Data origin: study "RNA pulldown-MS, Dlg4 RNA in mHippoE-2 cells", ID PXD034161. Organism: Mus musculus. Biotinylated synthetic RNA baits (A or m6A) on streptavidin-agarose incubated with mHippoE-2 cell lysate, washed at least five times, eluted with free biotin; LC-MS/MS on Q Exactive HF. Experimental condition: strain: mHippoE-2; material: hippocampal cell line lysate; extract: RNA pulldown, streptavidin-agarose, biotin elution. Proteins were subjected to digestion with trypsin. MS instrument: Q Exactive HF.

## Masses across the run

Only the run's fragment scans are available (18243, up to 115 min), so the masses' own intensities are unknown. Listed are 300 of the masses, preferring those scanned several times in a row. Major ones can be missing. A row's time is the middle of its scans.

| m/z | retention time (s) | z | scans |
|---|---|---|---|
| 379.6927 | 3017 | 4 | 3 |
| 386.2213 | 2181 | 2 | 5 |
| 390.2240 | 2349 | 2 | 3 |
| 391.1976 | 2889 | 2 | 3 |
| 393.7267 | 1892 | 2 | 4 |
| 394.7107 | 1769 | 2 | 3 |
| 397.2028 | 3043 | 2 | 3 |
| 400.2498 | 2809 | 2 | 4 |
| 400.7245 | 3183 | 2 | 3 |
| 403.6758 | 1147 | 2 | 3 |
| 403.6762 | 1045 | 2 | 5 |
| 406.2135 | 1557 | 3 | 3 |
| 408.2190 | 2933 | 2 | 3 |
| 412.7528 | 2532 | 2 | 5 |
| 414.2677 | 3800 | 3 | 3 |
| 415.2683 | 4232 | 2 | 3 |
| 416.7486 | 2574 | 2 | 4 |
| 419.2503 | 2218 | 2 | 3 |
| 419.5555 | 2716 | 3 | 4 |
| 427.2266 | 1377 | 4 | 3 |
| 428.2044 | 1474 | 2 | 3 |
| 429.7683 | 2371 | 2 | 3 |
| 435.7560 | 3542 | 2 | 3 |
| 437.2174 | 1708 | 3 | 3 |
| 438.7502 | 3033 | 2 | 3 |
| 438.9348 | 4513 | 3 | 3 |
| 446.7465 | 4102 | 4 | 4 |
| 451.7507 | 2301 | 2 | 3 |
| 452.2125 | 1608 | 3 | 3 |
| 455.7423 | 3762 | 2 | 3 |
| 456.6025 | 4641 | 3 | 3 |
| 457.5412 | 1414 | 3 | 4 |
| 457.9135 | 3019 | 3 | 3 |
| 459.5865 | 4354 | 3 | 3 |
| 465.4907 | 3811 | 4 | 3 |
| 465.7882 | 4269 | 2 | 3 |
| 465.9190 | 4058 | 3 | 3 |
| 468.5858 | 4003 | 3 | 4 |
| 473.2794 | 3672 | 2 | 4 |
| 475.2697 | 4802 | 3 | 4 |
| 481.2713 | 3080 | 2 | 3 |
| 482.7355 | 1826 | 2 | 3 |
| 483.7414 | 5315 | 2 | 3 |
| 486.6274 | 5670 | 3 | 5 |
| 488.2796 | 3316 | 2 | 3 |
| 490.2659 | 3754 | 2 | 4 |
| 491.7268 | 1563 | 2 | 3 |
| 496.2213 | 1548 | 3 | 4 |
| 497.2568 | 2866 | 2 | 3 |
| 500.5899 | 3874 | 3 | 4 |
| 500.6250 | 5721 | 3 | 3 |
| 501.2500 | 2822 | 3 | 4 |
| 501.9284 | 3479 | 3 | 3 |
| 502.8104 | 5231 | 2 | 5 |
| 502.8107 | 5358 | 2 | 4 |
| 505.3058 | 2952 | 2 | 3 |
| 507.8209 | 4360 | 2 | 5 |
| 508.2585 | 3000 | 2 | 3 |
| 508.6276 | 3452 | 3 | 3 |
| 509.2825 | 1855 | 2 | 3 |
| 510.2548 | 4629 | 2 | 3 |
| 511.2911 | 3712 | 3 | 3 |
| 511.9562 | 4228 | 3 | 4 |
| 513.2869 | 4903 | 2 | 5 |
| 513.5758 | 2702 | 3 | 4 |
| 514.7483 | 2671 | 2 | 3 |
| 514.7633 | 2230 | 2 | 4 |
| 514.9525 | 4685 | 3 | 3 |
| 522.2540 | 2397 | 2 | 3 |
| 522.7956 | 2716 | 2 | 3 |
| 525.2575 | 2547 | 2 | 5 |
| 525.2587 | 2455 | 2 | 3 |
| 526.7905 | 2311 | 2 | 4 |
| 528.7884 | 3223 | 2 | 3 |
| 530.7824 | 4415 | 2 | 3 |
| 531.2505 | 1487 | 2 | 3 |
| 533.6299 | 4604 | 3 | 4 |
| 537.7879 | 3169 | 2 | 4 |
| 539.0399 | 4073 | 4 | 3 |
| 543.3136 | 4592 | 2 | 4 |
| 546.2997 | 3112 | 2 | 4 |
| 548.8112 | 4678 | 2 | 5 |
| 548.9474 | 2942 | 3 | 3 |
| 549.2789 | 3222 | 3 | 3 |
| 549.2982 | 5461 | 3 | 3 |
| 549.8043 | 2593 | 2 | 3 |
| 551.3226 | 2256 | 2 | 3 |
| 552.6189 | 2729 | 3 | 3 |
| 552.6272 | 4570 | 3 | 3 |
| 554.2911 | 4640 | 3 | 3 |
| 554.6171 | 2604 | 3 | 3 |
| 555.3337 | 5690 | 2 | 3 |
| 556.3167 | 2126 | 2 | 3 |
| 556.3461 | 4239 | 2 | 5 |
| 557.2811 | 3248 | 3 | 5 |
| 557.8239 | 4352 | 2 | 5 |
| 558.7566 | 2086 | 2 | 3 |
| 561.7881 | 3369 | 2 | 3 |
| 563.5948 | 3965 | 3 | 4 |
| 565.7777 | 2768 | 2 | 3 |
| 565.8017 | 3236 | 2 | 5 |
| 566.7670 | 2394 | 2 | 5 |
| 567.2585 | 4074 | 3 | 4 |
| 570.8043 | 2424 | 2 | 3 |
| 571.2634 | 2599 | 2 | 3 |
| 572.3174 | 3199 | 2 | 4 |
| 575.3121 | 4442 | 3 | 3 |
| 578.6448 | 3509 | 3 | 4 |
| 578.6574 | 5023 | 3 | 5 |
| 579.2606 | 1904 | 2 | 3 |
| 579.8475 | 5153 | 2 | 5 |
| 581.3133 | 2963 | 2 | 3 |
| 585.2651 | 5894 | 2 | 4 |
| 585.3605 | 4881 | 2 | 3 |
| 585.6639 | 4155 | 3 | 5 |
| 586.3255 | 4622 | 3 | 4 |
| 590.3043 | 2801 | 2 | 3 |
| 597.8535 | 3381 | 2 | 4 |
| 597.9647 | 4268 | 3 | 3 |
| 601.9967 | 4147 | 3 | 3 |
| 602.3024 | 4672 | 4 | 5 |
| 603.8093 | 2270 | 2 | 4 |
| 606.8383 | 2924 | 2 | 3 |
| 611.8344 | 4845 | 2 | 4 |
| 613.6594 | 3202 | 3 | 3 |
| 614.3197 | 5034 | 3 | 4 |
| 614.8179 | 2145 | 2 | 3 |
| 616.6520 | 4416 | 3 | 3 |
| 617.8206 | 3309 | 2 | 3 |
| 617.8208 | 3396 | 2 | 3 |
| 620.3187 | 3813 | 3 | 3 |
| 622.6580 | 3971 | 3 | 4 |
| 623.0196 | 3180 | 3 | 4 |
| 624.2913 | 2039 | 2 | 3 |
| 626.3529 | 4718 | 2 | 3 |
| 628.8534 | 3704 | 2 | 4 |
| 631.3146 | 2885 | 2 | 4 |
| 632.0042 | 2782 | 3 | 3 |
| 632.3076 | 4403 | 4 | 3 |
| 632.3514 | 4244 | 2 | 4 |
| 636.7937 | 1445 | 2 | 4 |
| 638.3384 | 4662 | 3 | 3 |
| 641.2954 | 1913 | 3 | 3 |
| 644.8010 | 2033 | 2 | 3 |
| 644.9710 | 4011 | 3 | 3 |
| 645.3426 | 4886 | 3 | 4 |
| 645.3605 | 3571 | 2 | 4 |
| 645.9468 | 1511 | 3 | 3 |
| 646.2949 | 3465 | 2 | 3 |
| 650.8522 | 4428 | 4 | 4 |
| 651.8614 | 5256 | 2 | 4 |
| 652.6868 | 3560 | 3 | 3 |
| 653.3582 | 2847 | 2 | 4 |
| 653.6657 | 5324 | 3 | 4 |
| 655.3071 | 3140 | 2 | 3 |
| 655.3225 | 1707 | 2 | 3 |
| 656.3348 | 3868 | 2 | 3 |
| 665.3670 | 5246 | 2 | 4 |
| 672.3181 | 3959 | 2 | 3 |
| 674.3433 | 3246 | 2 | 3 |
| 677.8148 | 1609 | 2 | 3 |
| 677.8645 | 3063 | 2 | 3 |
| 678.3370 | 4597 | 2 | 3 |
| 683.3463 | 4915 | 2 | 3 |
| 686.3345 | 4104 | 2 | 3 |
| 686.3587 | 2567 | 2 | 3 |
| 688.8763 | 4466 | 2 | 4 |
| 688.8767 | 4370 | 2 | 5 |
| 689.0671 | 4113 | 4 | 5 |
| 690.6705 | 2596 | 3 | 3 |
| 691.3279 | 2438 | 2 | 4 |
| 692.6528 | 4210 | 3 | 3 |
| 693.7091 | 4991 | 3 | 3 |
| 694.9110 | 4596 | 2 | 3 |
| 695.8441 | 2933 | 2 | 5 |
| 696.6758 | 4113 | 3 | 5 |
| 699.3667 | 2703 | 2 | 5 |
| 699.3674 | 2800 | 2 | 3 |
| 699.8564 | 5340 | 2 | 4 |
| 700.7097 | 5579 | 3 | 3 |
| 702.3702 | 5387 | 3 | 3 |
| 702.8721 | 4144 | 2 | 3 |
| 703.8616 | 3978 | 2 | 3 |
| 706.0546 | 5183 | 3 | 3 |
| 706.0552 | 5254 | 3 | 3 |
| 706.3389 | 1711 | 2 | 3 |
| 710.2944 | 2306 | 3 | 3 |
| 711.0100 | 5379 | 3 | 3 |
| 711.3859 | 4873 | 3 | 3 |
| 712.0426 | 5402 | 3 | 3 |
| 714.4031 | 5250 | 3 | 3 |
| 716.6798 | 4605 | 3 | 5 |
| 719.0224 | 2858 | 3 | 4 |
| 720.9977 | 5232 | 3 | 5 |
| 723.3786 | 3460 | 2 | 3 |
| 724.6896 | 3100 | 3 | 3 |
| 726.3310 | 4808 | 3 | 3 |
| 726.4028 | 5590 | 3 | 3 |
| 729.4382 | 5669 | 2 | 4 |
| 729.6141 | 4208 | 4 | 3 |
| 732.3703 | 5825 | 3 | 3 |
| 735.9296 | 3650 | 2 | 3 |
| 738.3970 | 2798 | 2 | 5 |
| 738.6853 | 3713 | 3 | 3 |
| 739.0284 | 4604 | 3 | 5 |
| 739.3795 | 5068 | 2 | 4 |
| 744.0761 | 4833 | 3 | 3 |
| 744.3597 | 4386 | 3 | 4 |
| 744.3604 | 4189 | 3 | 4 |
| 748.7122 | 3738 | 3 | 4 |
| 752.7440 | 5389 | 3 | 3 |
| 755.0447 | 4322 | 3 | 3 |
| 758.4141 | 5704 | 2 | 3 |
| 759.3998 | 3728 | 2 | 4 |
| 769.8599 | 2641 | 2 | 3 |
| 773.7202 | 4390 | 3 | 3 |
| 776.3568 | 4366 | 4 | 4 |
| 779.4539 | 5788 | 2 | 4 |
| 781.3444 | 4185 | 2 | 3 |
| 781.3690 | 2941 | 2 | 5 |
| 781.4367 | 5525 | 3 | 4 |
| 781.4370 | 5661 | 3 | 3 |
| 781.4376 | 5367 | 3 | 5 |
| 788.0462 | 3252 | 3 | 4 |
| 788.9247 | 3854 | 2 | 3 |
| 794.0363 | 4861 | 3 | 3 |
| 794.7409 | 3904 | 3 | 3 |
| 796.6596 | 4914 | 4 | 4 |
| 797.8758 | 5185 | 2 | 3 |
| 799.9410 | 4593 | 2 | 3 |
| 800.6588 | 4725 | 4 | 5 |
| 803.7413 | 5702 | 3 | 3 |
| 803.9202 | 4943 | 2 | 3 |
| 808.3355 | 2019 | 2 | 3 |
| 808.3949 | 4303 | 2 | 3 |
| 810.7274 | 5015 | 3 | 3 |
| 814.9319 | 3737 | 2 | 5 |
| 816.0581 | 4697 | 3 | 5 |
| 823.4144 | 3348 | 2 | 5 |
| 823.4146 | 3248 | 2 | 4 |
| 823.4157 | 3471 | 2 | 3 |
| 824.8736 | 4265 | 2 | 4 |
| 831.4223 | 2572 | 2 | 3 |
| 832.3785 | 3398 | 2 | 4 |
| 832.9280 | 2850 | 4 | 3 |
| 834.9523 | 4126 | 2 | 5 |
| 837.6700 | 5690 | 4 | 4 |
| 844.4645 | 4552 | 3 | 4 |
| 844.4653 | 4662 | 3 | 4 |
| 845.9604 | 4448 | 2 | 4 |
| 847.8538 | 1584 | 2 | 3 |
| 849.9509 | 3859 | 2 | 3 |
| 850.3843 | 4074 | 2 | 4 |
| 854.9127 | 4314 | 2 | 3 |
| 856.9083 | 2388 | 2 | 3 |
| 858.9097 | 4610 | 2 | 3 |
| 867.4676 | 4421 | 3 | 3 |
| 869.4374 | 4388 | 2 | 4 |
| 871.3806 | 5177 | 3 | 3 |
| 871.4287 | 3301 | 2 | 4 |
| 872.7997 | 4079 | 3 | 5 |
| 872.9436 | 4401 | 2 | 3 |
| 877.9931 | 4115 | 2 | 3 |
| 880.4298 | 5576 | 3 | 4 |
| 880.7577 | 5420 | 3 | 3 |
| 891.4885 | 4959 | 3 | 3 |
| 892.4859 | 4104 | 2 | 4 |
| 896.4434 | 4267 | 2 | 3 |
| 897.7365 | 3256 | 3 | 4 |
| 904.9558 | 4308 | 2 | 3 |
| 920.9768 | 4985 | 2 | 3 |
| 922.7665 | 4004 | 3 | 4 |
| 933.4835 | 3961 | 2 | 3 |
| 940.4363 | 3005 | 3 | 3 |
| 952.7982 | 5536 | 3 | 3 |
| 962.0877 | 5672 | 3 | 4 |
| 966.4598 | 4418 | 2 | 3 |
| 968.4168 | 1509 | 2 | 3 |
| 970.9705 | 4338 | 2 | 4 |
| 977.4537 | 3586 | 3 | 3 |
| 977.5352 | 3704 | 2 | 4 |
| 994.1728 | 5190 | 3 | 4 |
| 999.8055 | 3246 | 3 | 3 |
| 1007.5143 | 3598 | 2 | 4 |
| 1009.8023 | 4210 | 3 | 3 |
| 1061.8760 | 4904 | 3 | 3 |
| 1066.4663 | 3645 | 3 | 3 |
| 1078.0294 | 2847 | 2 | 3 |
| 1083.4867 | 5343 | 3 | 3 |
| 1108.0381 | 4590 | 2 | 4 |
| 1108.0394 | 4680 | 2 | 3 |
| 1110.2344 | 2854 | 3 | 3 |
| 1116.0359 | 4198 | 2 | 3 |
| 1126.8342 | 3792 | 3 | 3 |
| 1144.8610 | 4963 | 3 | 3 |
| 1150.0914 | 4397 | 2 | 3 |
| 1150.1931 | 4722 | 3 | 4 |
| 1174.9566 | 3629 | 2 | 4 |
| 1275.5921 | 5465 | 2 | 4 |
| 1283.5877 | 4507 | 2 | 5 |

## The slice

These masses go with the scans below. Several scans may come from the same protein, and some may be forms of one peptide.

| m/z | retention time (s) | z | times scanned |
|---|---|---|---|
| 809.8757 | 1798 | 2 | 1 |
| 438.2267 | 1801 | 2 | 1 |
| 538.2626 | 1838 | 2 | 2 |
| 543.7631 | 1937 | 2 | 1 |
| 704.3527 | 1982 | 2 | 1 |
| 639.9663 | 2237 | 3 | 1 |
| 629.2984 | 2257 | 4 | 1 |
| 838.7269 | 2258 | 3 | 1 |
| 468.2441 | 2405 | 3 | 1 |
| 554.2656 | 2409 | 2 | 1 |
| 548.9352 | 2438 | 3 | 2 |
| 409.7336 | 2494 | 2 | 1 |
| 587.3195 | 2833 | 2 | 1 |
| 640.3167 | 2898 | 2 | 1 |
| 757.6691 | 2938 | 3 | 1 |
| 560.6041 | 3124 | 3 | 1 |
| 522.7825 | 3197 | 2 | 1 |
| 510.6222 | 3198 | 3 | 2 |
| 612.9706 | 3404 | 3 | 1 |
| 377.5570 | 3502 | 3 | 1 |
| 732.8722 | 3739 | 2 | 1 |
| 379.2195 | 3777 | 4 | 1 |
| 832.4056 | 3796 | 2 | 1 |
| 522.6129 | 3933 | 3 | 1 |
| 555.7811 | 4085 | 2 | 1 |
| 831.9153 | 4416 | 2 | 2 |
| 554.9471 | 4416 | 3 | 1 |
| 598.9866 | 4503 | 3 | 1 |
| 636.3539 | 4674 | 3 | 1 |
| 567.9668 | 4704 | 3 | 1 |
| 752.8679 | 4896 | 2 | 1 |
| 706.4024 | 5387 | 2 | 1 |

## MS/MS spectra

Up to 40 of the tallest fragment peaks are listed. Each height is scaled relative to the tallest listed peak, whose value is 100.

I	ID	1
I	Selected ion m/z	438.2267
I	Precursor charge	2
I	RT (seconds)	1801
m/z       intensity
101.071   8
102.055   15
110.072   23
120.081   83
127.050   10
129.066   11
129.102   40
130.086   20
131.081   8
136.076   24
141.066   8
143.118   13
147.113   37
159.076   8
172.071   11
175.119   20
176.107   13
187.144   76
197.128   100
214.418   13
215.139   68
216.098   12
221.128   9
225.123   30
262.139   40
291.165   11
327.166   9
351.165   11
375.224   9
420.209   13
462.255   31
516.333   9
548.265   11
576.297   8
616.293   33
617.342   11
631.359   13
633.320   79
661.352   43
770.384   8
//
Candidates:
1. ELGNSLDK (99%)
From: U4/U6 small nuclear ribonucleoprotein Prp31 (Prpf31, Q8CCF0)
Fragment ions: a(1) at 102.055 | y(1)-H2O at 129.102 | y(1)-NH3 at 130.086 | y(1) at 147.113 | a(2) at 215.139 | b(2)-H2O at 225.123 | y(2) at 262.139 | y(3) at 375.224 | y(4) at 462.255 | y(5) at 576.297 | y(6)-NH3 at 616.293 | y(6) at 633.320

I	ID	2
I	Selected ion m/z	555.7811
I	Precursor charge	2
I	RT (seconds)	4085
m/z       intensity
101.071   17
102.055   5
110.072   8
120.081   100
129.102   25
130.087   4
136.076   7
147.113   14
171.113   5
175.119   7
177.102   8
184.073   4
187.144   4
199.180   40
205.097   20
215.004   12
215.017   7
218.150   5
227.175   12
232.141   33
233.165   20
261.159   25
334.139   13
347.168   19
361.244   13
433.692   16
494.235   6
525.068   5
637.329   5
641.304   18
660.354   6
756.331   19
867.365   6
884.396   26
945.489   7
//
Candidates: no reliable match

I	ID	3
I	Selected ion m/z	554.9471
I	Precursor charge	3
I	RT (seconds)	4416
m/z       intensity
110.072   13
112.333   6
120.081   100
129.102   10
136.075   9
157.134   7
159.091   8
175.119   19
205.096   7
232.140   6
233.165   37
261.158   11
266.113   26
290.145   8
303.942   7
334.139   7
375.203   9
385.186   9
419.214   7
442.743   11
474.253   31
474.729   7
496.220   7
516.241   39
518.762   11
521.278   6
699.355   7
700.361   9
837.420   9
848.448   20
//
Candidates:
1. [-17.0265]-QGPFTLAQHALPEDR (99%)
From: Pseudouridylate synthase TRUB1 (Trub1, Q8C0D0)
Fragment ions: immonium H at 110.072 | immonium F at 120.081 | y(1) at 175.119 | b(3) at 266.113 | y(2) at 290.145 | y(7)(2+) at 419.214 | y(8)-NH3(2+) at 474.729 | b(5)-H2O at 496.220 | y(4) at 516.241 | y(9)(2+) at 518.762 | y(12)(2+) at 699.355 | y(6) at 700.361 | y(7) at 837.420

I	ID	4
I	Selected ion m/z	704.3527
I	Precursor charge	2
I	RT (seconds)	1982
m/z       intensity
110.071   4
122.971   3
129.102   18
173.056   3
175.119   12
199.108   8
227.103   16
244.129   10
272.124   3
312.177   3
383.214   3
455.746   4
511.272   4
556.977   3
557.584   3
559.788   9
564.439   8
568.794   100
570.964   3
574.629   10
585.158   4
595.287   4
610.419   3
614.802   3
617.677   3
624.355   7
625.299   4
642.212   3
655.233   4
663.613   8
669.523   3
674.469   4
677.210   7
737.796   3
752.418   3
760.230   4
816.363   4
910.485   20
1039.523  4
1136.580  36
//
Candidates:
1. DGVPEGTQLQAHR (99%)
From: Y-box-binding protein 3 (Ybx3, Q9JKB3)
Fragment ions: immonium H at 110.071 | b(2) at 173.056 | y(1) at 175.119 | int. PE-CO at 199.108 | int. PE at 227.103 | a(3) at 244.129 | b(3) at 272.124 | y(2) at 312.177 | y(3) at 383.214 | y(8)(2+) at 455.746 | y(4) at 511.272 | y(10)-H2O(2+) at 559.788 | y(10)(2+) at 568.794 | y(5) at 624.355 | y(6) at 752.418 | y(8) at 910.485 | y(9) at 1039.523 | y(10) at 1136.580

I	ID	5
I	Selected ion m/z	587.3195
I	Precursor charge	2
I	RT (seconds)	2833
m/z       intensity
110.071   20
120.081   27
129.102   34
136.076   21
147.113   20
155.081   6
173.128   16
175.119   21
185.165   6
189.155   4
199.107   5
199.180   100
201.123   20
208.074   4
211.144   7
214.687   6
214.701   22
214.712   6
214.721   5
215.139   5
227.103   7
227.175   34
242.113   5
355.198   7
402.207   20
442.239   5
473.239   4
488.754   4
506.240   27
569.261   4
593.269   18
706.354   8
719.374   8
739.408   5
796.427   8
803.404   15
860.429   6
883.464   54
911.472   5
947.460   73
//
Candidates:
1. LISGPLSPM[+15.9949]SR (99%)
From: Protein PRRC2A (Prrc2a, Q7TSC1)
Fragment ions: int. GP at 155.081 | int. IS-CO at 173.128 | y(1) at 175.119 | a(2) at 199.180 | int. IS at 201.123 | int. PL at 211.144 | b(2) at 227.175 | int. SGP at 242.113 | int. ISGP at 355.198 | y(7)(2+) at 402.207 | y(4)-CH4SO at 442.239 | y(4) at 506.240 | y(5) at 593.269 | y(6) at 706.354 | y(7)-CH4SO at 739.408 | y(8)-CH4SO at 796.427 | y(7) at 803.404 | y(8) at 860.429 | y(9)-CH4SO at 883.464 | y(9) at 947.460

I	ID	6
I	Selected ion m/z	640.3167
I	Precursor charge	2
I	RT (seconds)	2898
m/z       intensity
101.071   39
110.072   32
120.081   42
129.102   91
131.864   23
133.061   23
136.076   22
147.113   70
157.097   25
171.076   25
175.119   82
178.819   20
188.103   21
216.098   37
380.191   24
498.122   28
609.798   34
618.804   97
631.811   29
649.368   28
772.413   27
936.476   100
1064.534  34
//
Candidates: no confident match

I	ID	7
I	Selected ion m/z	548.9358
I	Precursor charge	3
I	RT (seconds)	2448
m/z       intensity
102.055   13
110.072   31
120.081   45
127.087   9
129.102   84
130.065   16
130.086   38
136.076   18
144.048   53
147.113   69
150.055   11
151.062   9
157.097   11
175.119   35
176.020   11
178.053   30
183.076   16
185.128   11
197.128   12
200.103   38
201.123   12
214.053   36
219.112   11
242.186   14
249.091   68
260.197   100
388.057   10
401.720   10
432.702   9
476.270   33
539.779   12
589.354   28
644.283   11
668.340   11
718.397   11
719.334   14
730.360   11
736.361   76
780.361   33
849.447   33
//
Candidates:
1. AQLHDTNM[+15.9949]ELTDLK (99%)
From: Protein phosphatase 1 regulatory subunit 12A (Ppp1r12a, Q9DBR7)
Fragment ions: immonium E at 102.055 | immonium H at 110.072 | y(1)-H2O at 129.102 | y(1)-NH3 at 130.086 | y(1) at 147.113 | b(2)-NH3 at 183.076 | b(2) at 200.103 | y(2)-H2O at 242.186 | y(2) at 260.197 | y(4) at 476.270 | y(5) at 589.354 | y(6) at 718.397 | b(7) at 780.361

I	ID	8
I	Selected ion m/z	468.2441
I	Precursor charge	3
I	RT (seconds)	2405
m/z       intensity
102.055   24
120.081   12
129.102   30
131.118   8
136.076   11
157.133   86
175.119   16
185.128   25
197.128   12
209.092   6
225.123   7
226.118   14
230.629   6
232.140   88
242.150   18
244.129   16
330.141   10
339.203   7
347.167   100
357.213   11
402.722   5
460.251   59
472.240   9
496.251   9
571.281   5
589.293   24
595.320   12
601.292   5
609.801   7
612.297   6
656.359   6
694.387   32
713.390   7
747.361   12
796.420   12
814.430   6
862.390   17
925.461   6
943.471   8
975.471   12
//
Candidates: unidentified

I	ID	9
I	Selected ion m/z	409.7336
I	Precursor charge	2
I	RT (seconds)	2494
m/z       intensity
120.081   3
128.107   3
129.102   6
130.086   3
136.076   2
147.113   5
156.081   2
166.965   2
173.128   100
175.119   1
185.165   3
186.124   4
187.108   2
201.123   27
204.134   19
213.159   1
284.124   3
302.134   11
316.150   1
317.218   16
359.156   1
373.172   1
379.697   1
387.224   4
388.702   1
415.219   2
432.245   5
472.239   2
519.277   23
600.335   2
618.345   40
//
Candidates:
1. SLVSDIGK (99%)
From: Pseudouridylate synthase TRUB1 (Trub1, Q8C0D0)
Fragment ions: y(1)-H2O at 129.102 | y(1)-NH3 at 130.086 | y(1) at 147.113 | a(2) at 173.128 | int. LV-CO at 185.165 | y(2)-H2O at 186.124 | y(2)-NH3 at 187.108 | b(2) at 201.123 | y(2) at 204.134 | int. LV at 213.159 | int. VSD-H2O at 284.124 | int. VSD at 302.134 | int. SDI at 316.150 | y(3) at 317.218 | int. SDIG at 373.172 | b(4) at 387.224 | y(4)-NH3 at 415.219 | y(4) at 432.245 | y(5) at 519.277 | y(6)-H2O at 600.335 | y(6) at 618.345

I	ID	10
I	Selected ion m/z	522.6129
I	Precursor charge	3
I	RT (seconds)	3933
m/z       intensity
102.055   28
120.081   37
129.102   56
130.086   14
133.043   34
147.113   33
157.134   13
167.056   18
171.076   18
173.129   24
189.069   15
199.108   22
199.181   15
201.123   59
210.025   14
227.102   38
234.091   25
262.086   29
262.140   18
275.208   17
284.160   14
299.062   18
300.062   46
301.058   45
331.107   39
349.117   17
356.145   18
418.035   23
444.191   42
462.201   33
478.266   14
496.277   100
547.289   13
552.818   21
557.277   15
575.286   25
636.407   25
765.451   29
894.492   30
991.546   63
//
Candidates:
1. C[+57.0215]TSLLPEELTFKK (99%)
From: Pseudouridylate synthase TRUB1 (Trub1, Q8C0D0)
Fragment ions: immonium E at 102.055 | immonium F at 120.081 | y(1)-H2O at 129.102 | y(1)-NH3 at 130.086 | a(1) at 133.043 | y(1) at 147.113 | int. SL-CO at 173.129 | int. PE-CO at 199.108 | int. SL at 201.123 | int. PE at 227.102 | a(2) at 234.091 | b(2) at 262.086 | y(2) at 275.208 | b(3)-H2O at 331.107 | b(3) at 349.117 | int. PEE at 356.145 | b(4)-H2O at 444.191 | b(4) at 462.201 | y(8)(2+) at 496.277 | a(5) at 547.289 | y(9)(2+) at 552.818 | b(5)-H2O at 557.277 | b(5) at 575.286 | y(5) at 636.407 | y(6) at 765.451 | y(7) at 894.492 | y(8) at 991.546

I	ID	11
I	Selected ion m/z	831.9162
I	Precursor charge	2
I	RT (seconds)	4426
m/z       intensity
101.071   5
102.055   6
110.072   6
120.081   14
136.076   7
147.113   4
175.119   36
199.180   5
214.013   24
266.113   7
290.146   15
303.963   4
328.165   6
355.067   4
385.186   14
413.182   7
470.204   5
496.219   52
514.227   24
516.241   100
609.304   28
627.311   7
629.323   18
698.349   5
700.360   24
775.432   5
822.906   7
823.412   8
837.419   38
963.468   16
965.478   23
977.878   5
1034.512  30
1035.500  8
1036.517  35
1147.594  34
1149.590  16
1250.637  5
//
The same neutral mass as scan 3, at another charge and at about the same time. Recurring here: scan 3's b(3), y(1), y(2), y(4), y(6) and y(7).
Candidates:
1. [-17.0265]-QGPFTLAQHALPEDR (99%)
From: Pseudouridylate synthase TRUB1 (Trub1, Q8C0D0)
Fragment ions: immonium Q at 101.071 | immonium E at 102.055 | immonium H at 110.072 | immonium F at 120.081 | y(1) at 175.119 | b(3) at 266.113 | y(2) at 290.146 | a(4) at 385.186 | b(4) at 413.182 | b(5)-H2O at 496.219 | b(5) at 514.227 | y(4) at 516.241 | b(6)-H2O at 609.304 | b(6) at 627.311 | y(5) at 629.323 | b(7) at 698.349 | y(6) at 700.360 | parent-H2O(2+) at 822.906 | parent-H2O(2+)+i at 823.412 | y(7) at 837.419 | b(9) at 963.468 | y(8) at 965.478 | b(10) at 1034.512 | y(9) at 1036.517 | b(11) at 1147.594 | y(10) at 1149.590 | y(11) at 1250.637

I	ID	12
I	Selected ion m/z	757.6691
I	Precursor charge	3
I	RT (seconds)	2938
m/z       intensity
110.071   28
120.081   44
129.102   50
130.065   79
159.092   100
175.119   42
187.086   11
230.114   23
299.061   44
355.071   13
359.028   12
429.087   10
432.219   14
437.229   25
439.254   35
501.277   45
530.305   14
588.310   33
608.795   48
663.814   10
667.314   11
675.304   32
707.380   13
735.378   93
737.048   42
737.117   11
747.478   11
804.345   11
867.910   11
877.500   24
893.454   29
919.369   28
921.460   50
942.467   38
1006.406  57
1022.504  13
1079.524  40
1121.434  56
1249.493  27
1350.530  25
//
Candidates:
1. RSTGVSFWTQDSDENEQER (99%)
From: Protein phosphatase 1 regulatory subunit 12A (Ppp1r12a, Q9DBR7)
Fragment ions: immonium F at 120.081 | immonium W at 159.092 | y(1) at 175.119 | int. TQ at 230.114 | y(3) at 432.219 | b(5) at 501.277 | b(6) at 588.310 | y(5) at 675.304 | a(7) at 707.380 | b(7) at 735.378 | y(6) at 804.345 | y(7) at 919.369 | b(8) at 921.460 | y(8) at 1006.406 | b(9) at 1022.504 | y(9) at 1121.434 | y(10) at 1249.493 | y(11) at 1350.530

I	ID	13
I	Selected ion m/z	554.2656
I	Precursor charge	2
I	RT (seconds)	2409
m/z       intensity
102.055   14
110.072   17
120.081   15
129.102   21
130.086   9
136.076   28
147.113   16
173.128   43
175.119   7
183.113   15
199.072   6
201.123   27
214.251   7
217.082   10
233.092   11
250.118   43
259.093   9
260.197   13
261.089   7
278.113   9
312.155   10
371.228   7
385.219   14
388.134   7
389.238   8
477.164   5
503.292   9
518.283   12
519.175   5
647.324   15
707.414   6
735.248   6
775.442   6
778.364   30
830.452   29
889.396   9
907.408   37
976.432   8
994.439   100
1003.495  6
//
Candidates:
1. ISEMEEELK (99%)
From: Protein phosphatase 1 regulatory subunit 12A (Ppp1r12a, Q9DBR7)
Fragment ions: immonium E at 102.055 | y(1)-H2O at 129.102 | y(1)-NH3 at 130.086 | y(1) at 147.113 | a(2) at 173.128 | b(2)-H2O at 183.113 | int. SE-H2O at 199.072 | b(2) at 201.123 | int. SE at 217.082 | int. EE at 259.093 | y(2) at 260.197 | int. EM at 261.089 | b(3)-H2O at 312.155 | y(3)-H2O at 371.228 | int. EEE at 388.134 | y(3) at 389.238 | int. SEME at 477.164 | y(4) at 518.283 | int. EMEE at 519.175 | y(5) at 647.324 | y(6) at 778.364 | y(7)-H2O at 889.396 | y(7) at 907.408 | y(8)-H2O at 976.432 | y(8) at 994.439

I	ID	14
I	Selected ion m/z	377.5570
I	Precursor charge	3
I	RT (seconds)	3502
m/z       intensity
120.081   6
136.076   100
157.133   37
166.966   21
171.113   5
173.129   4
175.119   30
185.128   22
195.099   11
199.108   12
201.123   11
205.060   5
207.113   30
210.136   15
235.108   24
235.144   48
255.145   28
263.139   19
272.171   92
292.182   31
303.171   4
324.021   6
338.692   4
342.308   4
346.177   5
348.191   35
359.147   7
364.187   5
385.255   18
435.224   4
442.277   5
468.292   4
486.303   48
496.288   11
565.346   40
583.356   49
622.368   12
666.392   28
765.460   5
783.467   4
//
Candidates:
1. LAYVTPTIPR (99%)
From: Protein phosphatase 1 regulatory subunit 12A (Ppp1r12a, Q9DBR7)
Fragment ions: immonium Y at 136.076 | a(2) at 157.133 | int. TP-CO at 171.113 | int. VT-CO at 173.129 | y(1) at 175.119 | b(2) at 185.128 | int. TP at 199.108 | int. VT at 201.123 | int. AY-CO at 207.113 | int. AY at 235.108 | y(4)-NH3(2+) at 235.144 | y(2)-NH3 at 255.145 | int. YV at 263.139 | y(2) at 272.171 | y(5)(2+) at 292.182 | int. YVT-H2O at 346.177 | b(3) at 348.191 | int. YVT at 364.187 | y(3) at 385.255 | int. AYVT at 435.224 | y(4)-H2O at 468.292 | y(4) at 486.303 | y(5)-H2O at 565.346 | y(5) at 583.356 | y(6)-H2O at 666.392 | y(7)-H2O at 765.460 | y(7) at 783.467

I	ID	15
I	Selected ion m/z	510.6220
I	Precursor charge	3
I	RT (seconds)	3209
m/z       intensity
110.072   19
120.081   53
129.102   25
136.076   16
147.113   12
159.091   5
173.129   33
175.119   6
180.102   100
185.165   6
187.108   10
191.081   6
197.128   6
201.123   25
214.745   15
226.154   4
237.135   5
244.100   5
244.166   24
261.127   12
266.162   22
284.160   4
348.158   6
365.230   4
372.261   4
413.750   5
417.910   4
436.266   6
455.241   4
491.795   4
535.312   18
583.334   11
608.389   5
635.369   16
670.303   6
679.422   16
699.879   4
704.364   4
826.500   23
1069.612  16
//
Candidates:
1. LM[+15.9949]SLSGVFAVHKPK (99%)
From: Pseudouridylate synthase TRUB1 (Trub1, Q8C0D0)
Fragment ions: immonium H at 110.072 | immonium F at 120.081 | y(1)-H2O at 129.102 | y(1) at 147.113 | int. SL-CO at 173.129 | b(2)-CH4SO at 197.128 | int. SL at 201.123 | y(2)-H2O at 226.154 | int. VH at 237.135 | y(2) at 244.166 | b(2) at 261.127 | int. HK at 266.162 | b(3)-CH4SO at 284.160 | b(3) at 348.158 | int. VHK at 365.230 | y(3) at 372.261 | y(7)(2+) at 413.750 | int. AVHK at 436.266 | int. FAVH at 455.241 | y(9)(2+) at 491.795 | y(10)(2+) at 535.312 | y(5) at 608.389 | y(12)(2+) at 635.369 | y(6) at 679.422 | y(13)-H2O(2+) at 699.879 | b(7) at 704.364 | y(7) at 826.500 | y(10) at 1069.612

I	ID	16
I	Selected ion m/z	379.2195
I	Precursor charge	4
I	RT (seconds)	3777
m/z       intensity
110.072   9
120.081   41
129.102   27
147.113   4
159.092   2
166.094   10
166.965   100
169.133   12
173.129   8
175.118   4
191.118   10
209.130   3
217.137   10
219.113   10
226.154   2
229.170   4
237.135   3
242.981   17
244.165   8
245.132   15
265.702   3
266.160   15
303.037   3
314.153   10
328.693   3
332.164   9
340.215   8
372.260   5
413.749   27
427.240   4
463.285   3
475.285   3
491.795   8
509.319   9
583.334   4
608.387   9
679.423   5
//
Compared with scan 15, the neutral mass is about 16.00 Da lighter. The peaks in common include that scan's y(1), y(2), y(3), y(5), y(6), y(7)(2+) and y(9)(2+). Moved by the same mass: that scan's b(2) to 245.132, b(3) to 332.164.
Candidates:
1. LMSLSGVFAVHKPK (99%)
From: Pseudouridylate synthase TRUB1 (Trub1, Q8C0D0)
Fragment ions: immonium H at 110.072 | immonium F at 120.081 | y(1)-H2O at 129.102 | y(1) at 147.113 | int. FA-CO at 191.118 | a(2) at 217.137 | int. FA at 219.113 | y(2)-H2O at 226.154 | int. VH at 237.135 | y(2) at 244.165 | b(2) at 245.132 | int. HK at 266.160 | b(3)-H2O at 314.153 | b(3) at 332.164 | y(6)(2+) at 340.215 | y(3) at 372.260 | y(7)(2+) at 413.749 | b(4)-H2O at 427.240 | y(8)(2+) at 463.285 | y(9)(2+) at 491.795 | y(4) at 509.319 | y(11)-NH3(2+) at 583.334 | y(5) at 608.387 | y(6) at 679.423

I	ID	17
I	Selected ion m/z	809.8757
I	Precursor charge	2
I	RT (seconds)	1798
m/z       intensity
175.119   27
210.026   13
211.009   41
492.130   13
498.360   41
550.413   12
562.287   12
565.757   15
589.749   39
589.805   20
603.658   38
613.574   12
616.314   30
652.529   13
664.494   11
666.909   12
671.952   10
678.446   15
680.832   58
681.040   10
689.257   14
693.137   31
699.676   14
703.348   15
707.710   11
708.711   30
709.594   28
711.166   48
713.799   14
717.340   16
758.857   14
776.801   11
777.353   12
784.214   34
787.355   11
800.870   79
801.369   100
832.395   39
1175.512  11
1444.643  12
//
Candidates:
1. EEERKDESPASWR (90%)
From: Protein phosphatase 1 regulatory subunit 12A (Ppp1r12a, Q9DBR7)
Fragment ions: y(1) at 175.119 | y(5) at 616.314 | y(11)(2+) at 680.832 | y(6) at 703.348 | b(6) at 787.355 | parent-H2O(2+) at 800.870 | parent-NH3(2+) at 801.369 | y(7) at 832.395 | b(12) at 1444.643

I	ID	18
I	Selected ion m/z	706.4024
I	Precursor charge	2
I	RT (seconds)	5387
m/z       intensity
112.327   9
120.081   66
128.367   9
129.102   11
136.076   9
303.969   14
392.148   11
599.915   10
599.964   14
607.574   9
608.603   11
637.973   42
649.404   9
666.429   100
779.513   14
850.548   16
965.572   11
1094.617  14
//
Candidates:
1. GLFEDALPPIALR (90%)
From: Winged helix repair factor 1 (Whr1, Q9JHN8)
Fragment ions: immonium F at 120.081 | y(6)-NH3 at 649.404 | y(6) at 666.429 | y(7) at 779.513 | y(8) at 850.548 | y(9) at 965.572 | y(10) at 1094.617

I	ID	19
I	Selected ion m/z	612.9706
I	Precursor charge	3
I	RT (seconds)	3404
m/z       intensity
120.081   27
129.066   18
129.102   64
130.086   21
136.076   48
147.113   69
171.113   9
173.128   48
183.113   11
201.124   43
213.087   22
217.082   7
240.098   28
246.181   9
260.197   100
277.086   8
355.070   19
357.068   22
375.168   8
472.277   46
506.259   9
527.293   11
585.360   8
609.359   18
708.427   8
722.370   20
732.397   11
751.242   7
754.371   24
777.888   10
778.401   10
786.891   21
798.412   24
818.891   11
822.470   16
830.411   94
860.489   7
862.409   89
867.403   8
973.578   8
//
Relative to scan 13, the neutral mass is about 729.37 Da heavier. Recurring here: that scan's b(2), y(1) and y(2).
Candidates:
1. ISEM[+15.9949]EEELKM[+15.9949]LPDLK (99%)
From: Protein phosphatase 1 regulatory subunit 12A (Ppp1r12a, Q9DBR7)
Fragment ions: y(1)-H2O at 129.102 | y(1)-NH3 at 130.086 | y(1) at 147.113 | a(2) at 173.128 | b(2)-H2O at 183.113 | b(2) at 201.124 | int. PD at 213.087 | int. SE at 217.082 | y(2) at 260.197 | int. EM[+15.9949] at 277.086 | y(4) at 472.277 | y(5) at 585.360 | y(12)-CH4SO(2+) at 722.370 | y(6) at 732.397 | y(12)(2+) at 754.371 | y(13)-CH4SO(2+) at 786.891 | y(13)(2+) at 818.891 | y(14)-CH4SO(2+) at 830.411 | y(7) at 860.489 | y(14)(2+) at 862.409 | y(8) at 973.578

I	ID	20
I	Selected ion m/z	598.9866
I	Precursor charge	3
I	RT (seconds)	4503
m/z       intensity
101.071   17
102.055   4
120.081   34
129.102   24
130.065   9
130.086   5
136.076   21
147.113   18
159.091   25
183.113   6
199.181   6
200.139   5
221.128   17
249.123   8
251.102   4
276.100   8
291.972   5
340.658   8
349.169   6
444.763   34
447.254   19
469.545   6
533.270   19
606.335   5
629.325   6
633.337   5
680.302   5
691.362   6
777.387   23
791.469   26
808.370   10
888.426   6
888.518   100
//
Candidates:
1. FTGNIM[+15.9949]QVPPLYSALK (90%)
From: Pseudouridylate synthase TRUB1 (Trub1, Q8C0D0)
Fragment ions: immonium Q at 101.071 | immonium F at 120.081 | y(1)-H2O at 129.102 | y(1)-NH3 at 130.086 | immonium Y at 136.076 | y(1) at 147.113 | a(2) at 221.128 | b(2) at 249.123 | int. YS at 251.102 | int. M[+15.9949]Q at 276.100 | y(8)(2+) at 444.763 | b(5) at 533.270 | int. PPLYSA at 629.325 | b(6) at 680.302 | y(7) at 791.469 | b(7) at 808.370 | y(8) at 888.518

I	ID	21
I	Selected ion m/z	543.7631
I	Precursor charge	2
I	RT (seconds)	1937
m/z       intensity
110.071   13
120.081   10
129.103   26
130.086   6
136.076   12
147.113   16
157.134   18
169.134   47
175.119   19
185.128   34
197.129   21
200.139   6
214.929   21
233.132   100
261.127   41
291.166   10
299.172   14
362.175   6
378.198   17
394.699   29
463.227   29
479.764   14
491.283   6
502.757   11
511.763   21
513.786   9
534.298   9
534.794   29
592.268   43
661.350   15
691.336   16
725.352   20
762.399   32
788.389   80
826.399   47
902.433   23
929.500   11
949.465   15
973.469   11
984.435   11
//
Candidates:
1. M[+15.9949]LTSM[+15.9949]LSGSK (99%)
From: Pseudouridylate synthase TRUB1 (Trub1, Q8C0D0)
Fragment ions: y(1)-H2O at 129.103 | y(1)-NH3 at 130.086 | y(1) at 147.113 | b(2)-CH4SO at 197.129 | a(2) at 233.132 | b(2) at 261.127 | y(3) at 291.166 | b(3) at 362.175 | y(4) at 378.198 | y(5) at 491.283 | parent-CH4SO(2+) at 511.763 | y(7)-CH4SO at 661.350 | y(7) at 725.352 | y(8)-CH4SO at 762.399 | y(8) at 826.399
Further peaks fit a co-eluting peptide: IANPVEGSSGR, charge 2, m/z 543.78; its peaks: y(1) at 175.119 | b(2) at 185.128 | b(3) at 299.172 | y(5) at 463.227 | y(6) at 592.268 | y(7) at 691.336 | y(8) at 788.389 | y(9) at 902.433 | y(10) at 973.469

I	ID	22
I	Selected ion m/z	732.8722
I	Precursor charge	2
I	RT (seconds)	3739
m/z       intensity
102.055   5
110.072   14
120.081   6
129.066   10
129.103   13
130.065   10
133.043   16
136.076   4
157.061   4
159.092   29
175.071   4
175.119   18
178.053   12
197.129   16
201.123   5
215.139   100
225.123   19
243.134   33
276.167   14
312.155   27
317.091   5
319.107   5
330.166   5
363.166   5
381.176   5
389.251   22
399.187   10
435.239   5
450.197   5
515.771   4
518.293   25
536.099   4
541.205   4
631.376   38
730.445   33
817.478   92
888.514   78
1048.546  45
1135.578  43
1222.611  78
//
Candidates:
1. ELSSC[+57.0215]ASVLELTR (99%)
From: Pseudouridylate synthase TRUB1 (Trub1, Q8C0D0)
Fragment ions: a(1) at 102.055 | immonium C(cam) at 133.043 | int. SS-H2O at 157.061 | int. SS at 175.071 | y(1) at 175.119 | int. LS at 201.123 | a(2) at 215.139 | b(2)-H2O at 225.123 | b(2) at 243.134 | y(2) at 276.167 | b(3)-H2O at 312.155 | int. SC[+57.0215]A at 319.107 | b(3) at 330.166 | y(3) at 389.251 | b(4)-H2O at 399.187 | y(9)-H2O(2+) at 515.771 | y(4) at 518.293 | y(5) at 631.376 | y(6) at 730.445 | y(7) at 817.478 | y(8) at 888.514 | y(9) at 1048.546 | y(10) at 1135.578 | y(11) at 1222.611

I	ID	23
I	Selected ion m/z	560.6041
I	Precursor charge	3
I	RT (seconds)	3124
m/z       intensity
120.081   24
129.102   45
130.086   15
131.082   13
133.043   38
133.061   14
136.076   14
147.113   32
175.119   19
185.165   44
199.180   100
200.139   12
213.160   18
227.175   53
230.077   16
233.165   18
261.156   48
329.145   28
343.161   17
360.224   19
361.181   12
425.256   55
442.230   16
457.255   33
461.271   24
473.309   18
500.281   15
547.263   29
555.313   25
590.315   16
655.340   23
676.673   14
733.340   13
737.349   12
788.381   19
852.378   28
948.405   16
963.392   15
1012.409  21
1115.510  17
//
Candidates:
1. ILVDNLC[+57.0215]DM[+15.9949]ETVNK (99%)
From: Protein phosphatase 1 regulatory subunit 12A (Ppp1r12a, Q9DBR7)
Fragment ions: y(1)-H2O at 129.102 | y(1)-NH3 at 130.086 | y(2)(2+) at 131.082 | immonium C(cam) at 133.043 | y(1) at 147.113 | int. LV-CO at 185.165 | a(2) at 199.180 | int. LV at 213.160 | b(2) at 227.175 | int. DN at 230.077 | y(2) at 261.156 | int. VDN at 329.145 | int. DNL at 343.161 | y(3) at 360.224 | int. LVDN at 442.230 | y(4) at 461.271 | b(5) at 555.313 | y(5) at 590.315 | y(6) at 737.349 | y(7)-CH4SO at 788.381 | y(7) at 852.378 | y(8)-CH4SO at 948.405 | y(8) at 1012.409

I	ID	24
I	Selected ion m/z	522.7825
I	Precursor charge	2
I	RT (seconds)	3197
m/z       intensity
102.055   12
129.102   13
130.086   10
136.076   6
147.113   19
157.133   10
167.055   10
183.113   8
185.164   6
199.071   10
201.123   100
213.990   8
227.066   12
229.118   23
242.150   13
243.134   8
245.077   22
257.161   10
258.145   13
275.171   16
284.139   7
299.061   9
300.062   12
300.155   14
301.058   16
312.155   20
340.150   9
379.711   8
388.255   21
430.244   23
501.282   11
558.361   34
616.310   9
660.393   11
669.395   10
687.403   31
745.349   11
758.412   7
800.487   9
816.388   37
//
Candidates:
1. EDIEGILQK (99%)
From: Pseudouridylate synthase TRUB1 (Trub1, Q8C0D0)
Fragment ions: a(1) at 102.055 | y(1)-H2O at 129.102 | y(1)-NH3 at 130.086 | y(1) at 147.113 | b(2)-H2O at 227.066 | b(2) at 245.077 | y(2)-H2O at 257.161 | y(2)-NH3 at 258.145 | y(2) at 275.171 | int. IEG at 300.155 | b(3)-H2O at 340.150 | y(3) at 388.255 | y(5) at 558.361 | y(6)-H2O at 669.395 | y(6) at 687.403 | y(7) at 800.487

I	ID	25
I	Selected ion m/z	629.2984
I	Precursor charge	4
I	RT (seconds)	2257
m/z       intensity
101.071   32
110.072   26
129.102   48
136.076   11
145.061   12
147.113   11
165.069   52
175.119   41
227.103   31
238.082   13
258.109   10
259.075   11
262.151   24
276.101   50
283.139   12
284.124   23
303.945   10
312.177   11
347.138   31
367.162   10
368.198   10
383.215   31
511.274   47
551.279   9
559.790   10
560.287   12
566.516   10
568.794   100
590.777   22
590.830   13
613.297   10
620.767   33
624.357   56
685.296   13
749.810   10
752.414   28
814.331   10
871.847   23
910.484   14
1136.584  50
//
Compared with scan 4, this peptide measures about 1106.47 Da heavier. Shared peaks include that scan's y(2), y(3), y(4), y(5), y(6), y(8), y(10) and y(10)(2+).
Candidates:
1. M[+15.9949]QAGEIGEM[+15.9949]KDGVPEGTQLQAHR (90%)
From: Y-box-binding protein 3 (Ybx3, Q9JKB3)
Fragment ions: immonium Q at 101.071 | immonium H at 110.072 | y(1) at 175.119 | int. PE at 227.103 | int. AGE at 258.109 | b(2)-NH3 at 259.075 | b(2) at 276.101 | b(3)-CH4SO at 283.139 | int. PEG at 284.124 | y(2) at 312.177 | b(3) at 347.138 | y(6)-NH3(2+) at 368.198 | y(3) at 383.215 | y(4) at 511.274 | y(10)-H2O(2+) at 559.790 | y(10)-NH3(2+) at 560.287 | y(10)(2+) at 568.794 | parent-CH4SO(4+) at 613.297 | y(5) at 624.357 | b(7)-H2O at 685.296 | y(6) at 752.414 | y(8) at 910.484 | y(10) at 1136.584

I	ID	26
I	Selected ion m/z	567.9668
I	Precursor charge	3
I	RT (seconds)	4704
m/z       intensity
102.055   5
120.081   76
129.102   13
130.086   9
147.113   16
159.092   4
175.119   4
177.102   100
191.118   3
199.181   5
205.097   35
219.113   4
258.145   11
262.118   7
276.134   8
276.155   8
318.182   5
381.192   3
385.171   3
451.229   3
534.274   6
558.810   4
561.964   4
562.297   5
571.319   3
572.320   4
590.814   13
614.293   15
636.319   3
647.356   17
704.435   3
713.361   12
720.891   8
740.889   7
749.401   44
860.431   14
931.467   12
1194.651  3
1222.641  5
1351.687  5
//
Candidates:
1. GFGFVDFITKQ[+0.9840]DAKK (40%)
2. other (60%)
From: Probable RNA-binding protein 19 (Rbm19, Q8R3C6), if the peptide is right
Fragment ions: immonium F at 120.081 | y(1)-H2O at 129.102 | y(1)-NH3 at 130.086 | y(1) at 147.113 | a(2) at 177.102 | b(2) at 205.097 | int. KQ[+0.9840] at 258.145 | b(3) at 262.118 | parent-H2O(3+) at 561.964 | parent-H2O(3+)+i at 562.297 | y(11)(2+) at 647.356 | y(12)(2+) at 720.891 | y(13)-NH3(2+) at 740.889 | y(13)(2+) at 749.401

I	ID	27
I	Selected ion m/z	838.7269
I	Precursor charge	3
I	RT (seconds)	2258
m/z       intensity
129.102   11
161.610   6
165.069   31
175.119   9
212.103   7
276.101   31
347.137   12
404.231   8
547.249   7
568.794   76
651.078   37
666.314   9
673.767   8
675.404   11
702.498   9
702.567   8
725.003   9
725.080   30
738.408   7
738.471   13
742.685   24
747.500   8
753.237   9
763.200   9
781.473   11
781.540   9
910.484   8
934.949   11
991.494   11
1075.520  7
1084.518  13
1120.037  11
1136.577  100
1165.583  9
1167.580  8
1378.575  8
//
Same neutral mass as scan 25, at another charge and at about the same time. The peaks in common include scan 25's b(2), b(3), y(1), y(8), y(10) and y(10)(2+).
Candidates:
1. M[+15.9949]QAGEIGEM[+15.9949]KDGVPEGTQLQAHR (90%)
From: Y-box-binding protein 3 (Ybx3, Q9JKB3)
Fragment ions: y(1) at 175.119 | b(2)-CH4SO at 212.103 | b(2) at 276.101 | b(3) at 347.137 | y(10)(2+) at 568.794 | y(8) at 910.484 | y(17)(2+) at 934.949 | y(18)(2+) at 991.494 | y(20)-H2O(2+) at 1075.520 | y(20)(2+) at 1084.518 | y(21)(2+) at 1120.037 | y(10) at 1136.577

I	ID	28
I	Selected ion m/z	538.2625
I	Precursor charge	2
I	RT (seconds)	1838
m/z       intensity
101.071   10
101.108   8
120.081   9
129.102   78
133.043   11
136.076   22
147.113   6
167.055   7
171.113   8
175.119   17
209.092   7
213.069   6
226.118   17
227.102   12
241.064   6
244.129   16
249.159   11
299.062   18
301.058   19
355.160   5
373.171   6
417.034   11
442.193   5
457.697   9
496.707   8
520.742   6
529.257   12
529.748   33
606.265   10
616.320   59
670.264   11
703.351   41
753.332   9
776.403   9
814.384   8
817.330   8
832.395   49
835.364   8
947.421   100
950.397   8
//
Against scan 17, the neutral mass is about 543.23 Da lighter. The peaks in common include scan 17's y(1), y(5), y(6) and y(7). Shifted by that mass: scan 17's b(6) to 244.129 (b(2) here).
Candidates:
1. KDESPASWR (99%)
From: Protein phosphatase 1 regulatory subunit 12A (Ppp1r12a, Q9DBR7)
Fragment ions: a(1) at 101.108 | y(1) at 175.119 | b(2)-H2O at 226.118 | b(2)-NH3 at 227.102 | b(2) at 244.129 | b(3)-H2O at 355.160 | b(3) at 373.171 | b(4)-H2O at 442.193 | parent-H2O(2+) at 529.257 | parent-NH3(2+) at 529.748 | y(5) at 616.320 | y(6) at 703.351 | y(7)-H2O at 814.384 | y(7) at 832.395 | y(8) at 947.421

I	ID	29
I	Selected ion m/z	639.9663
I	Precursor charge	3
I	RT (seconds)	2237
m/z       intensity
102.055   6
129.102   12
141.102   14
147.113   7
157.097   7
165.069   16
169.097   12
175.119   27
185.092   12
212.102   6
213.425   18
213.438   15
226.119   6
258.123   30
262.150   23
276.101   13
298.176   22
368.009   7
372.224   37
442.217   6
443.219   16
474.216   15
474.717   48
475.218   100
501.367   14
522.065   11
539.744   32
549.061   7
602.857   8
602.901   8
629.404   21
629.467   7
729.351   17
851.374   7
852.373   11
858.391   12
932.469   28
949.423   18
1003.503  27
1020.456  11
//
Candidates:
1. SPLIESTANM[+15.9949]ENN[+0.9840]QPQK (35%)
2. SPLIESTANM[+15.9949]EN[+0.9840]NQPQK (35%)
3. SPLIESTANM[+15.9949]ENNQ[+0.9840]PQK (15%)
Too few site-determining ions to place the modification firmly.
From: Protein phosphatase 1 regulatory subunit 12A (Ppp1r12a, Q9DBR7)
Fragment ions, assuming the first: immonium E at 102.055 | y(1)-H2O at 129.102 | y(1) at 147.113 | a(2) at 157.097 | b(2) at 185.092 | b(3) at 298.176 | y(3) at 372.224 | y(6) at 729.351 | y(7) at 858.391

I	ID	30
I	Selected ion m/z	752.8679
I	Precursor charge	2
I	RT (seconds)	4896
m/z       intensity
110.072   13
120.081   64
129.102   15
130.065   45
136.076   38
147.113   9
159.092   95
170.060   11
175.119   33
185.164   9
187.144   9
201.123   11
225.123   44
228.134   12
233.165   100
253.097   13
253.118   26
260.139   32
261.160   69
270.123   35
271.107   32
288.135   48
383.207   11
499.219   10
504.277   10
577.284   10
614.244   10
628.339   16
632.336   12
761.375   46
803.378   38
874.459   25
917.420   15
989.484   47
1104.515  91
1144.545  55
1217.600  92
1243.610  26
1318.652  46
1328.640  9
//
Candidates:
1. WTIDDIEQSLER (99%)
From: Pseudouridylate synthase TRUB1 (Trub1, Q8C0D0)
Fragment ions: immonium W at 159.092 | y(1) at 175.119 | int. SL at 201.123 | a(2) at 260.139 | b(2)-H2O at 270.123 | b(2) at 288.135 | b(3)-H2O at 383.207 | y(4) at 504.277 | y(5) at 632.336 | y(6) at 761.375 | y(7) at 874.459 | y(8) at 989.484 | y(9) at 1104.515 | y(10) at 1217.600 | y(11) at 1318.652

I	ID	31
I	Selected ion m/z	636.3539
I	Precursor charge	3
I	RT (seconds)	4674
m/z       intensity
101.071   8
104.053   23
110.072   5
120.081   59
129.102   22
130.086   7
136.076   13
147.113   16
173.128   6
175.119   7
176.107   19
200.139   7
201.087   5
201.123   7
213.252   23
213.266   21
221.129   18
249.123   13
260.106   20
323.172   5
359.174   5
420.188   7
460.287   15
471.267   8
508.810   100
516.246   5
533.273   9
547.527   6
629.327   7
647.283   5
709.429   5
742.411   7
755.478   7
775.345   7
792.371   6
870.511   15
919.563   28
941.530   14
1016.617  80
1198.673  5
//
Against scan 20, the neutral mass is about 112.10 Da heavier. Recurring here: scan 20's b(2), b(5) and y(1).
Candidates:
1. FTGNIMQVPPLYSALKK (99%)
From: Pseudouridylate synthase TRUB1 (Trub1, Q8C0D0)
Fragment ions: immonium Q at 101.071 | immonium M at 104.053 | immonium F at 120.081 | y(1)-H2O at 129.102 | y(1)-NH3 at 130.086 | immonium Y at 136.076 | y(1) at 147.113 | a(2) at 221.129 | b(2) at 249.123 | int. MQ at 260.106 | int. NIM at 359.174 | b(4) at 420.188 | y(8)(2+) at 460.287 | y(9)(2+) at 508.810 | b(5)-NH3 at 516.246 | b(5) at 533.273 | int. PPLYSA at 629.327 | b(6)-NH3 at 647.283 | y(6) at 709.429 | b(7)-NH3 at 775.345 | b(7) at 792.371 | y(8) at 919.563 | y(9) at 1016.617

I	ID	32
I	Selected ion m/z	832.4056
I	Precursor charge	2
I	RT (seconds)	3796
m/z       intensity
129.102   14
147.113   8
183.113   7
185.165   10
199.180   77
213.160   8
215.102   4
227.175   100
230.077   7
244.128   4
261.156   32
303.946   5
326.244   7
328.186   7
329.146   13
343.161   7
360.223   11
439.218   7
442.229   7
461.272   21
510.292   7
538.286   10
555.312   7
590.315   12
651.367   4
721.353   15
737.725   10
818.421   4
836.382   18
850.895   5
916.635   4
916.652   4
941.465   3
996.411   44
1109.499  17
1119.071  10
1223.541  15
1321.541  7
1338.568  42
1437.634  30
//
Compared with scan 23, the neutral mass is about 15.99 Da lighter. Recurring here: scan 23's b(2), b(5), y(1), y(2), y(3), y(4) and y(5). Moved by the same mass: scan 23's y(6) to 721.353, y(7) to 836.382, y(8) to 996.411.
Candidates:
1. ILVDNLC[+57.0215]DMETVNK (99%)
From: Protein phosphatase 1 regulatory subunit 12A (Ppp1r12a, Q9DBR7)
Fragment ions: y(1)-H2O at 129.102 | y(1) at 147.113 | int. LV-CO at 185.165 | a(2) at 199.180 | int. LV at 213.160 | int. VD at 215.102 | b(2) at 227.175 | int. DN at 230.077 | y(2)-NH3 at 244.128 | y(2) at 261.156 | b(3) at 326.244 | int. LVD at 328.186 | int. VDN at 329.146 | int. DNL at 343.161 | y(3) at 360.223 | int. LVDN at 442.229 | y(4) at 461.272 | b(5)-NH3 at 538.286 | b(5) at 555.312 | y(5) at 590.315 | b(6)-NH3 at 651.367 | y(6) at 721.353 | y(7) at 836.382 | y(8) at 996.411 | y(9) at 1109.499 | y(10) at 1223.541 | y(11)-NH3 at 1321.541 | y(11) at 1338.568 | y(12) at 1437.634

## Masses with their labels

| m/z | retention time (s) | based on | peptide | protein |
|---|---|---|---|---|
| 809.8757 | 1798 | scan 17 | EEERKDESPASWR | Ppp1r12a |
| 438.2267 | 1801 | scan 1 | ELGNSLDK | Prpf31 |
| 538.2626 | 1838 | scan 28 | KDESPASWR | Ppp1r12a |
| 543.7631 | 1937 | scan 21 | M[+15.9949]LTSM[+15.9949]LSGSK | Trub1 |
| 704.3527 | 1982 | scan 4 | DGVPEGTQLQAHR | Ybx3 |
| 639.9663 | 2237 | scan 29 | SPLIESTANM[+15.9949]ENN[+0.9840]QPQK (site uncertain) | Ppp1r12a |
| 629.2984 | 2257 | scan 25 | M[+15.9949]QAGEIGEM[+15.9949]KDGVPEGTQLQAHR | Ybx3 |
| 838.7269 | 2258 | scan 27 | M[+15.9949]QAGEIGEM[+15.9949]KDGVPEGTQLQAHR | Ybx3 |
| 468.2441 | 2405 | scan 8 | unassigned | - |
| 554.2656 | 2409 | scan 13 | ISEMEEELK | Ppp1r12a |
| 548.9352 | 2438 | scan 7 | AQLHDTNM[+15.9949]ELTDLK | Ppp1r12a |
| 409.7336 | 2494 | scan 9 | SLVSDIGK | Trub1 |
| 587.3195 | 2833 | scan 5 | LISGPLSPM[+15.9949]SR | Prrc2a |
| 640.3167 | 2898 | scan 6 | unassigned | - |
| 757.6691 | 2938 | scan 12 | RSTGVSFWTQDSDENEQER | Ppp1r12a |
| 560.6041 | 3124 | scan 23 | ILVDNLC[+57.0215]DM[+15.9949]ETVNK | Ppp1r12a |
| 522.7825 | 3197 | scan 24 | EDIEGILQK | Trub1 |
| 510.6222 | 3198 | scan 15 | LM[+15.9949]SLSGVFAVHKPK | Trub1 |
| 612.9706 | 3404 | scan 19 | ISEM[+15.9949]EEELKM[+15.9949]LPDLK | Ppp1r12a |
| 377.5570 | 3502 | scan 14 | LAYVTPTIPR | Ppp1r12a |
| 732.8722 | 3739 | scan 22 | ELSSC[+57.0215]ASVLELTR | Trub1 |
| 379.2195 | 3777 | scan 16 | LMSLSGVFAVHKPK | Trub1 |
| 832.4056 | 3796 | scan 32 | ILVDNLC[+57.0215]DMETVNK | Ppp1r12a |
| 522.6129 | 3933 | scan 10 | C[+57.0215]TSLLPEELTFKK | Trub1 |
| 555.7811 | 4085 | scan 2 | unassigned | - |
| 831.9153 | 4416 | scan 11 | [-17.0265]-QGPFTLAQHALPEDR | Trub1 |
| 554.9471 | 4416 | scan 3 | [-17.0265]-QGPFTLAQHALPEDR | Trub1 |
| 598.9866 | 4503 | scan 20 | FTGNIM[+15.9949]QVPPLYSALK | Trub1 |
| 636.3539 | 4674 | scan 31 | FTGNIMQVPPLYSALKK | Trub1 |
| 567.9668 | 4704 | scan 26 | GFGFVDFITKQ[+0.9840]DAKK (only a guess) | Rbm19, if the peptide is right |
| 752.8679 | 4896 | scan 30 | WTIDDIEQSLER | Trub1 |
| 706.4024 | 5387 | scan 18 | GLFEDALPPIALR | Whr1 |

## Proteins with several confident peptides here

- Scans 3, 9, 10, 11, 15, 16, 20, 21, 22, 24, 30 and 31: 10 peptides of Pseudouridylate synthase TRUB1 (Trub1, Q8C0D0). These scans cover residues 53-66, 126-135, 168-193, 245-265 and 268-307 of its 338 residues.
- Scans 4, 25 and 27: 2 peptides of Y-box-binding protein 3 (Ybx3, Q9JKB3). These scans cover residues 251-273 of its 361 residues.
- Scans 7, 12, 13, 14, 17, 19, 23, 28, 29 and 32: 9 peptides of Protein phosphatase 1 regulatory subunit 12A (Ppp1r12a, Q9DBR7). These scans cover residues 250-263, 299-315, 425-437, 494-503, 850-868, 947-960 and 993-1007 of its 1029 residues.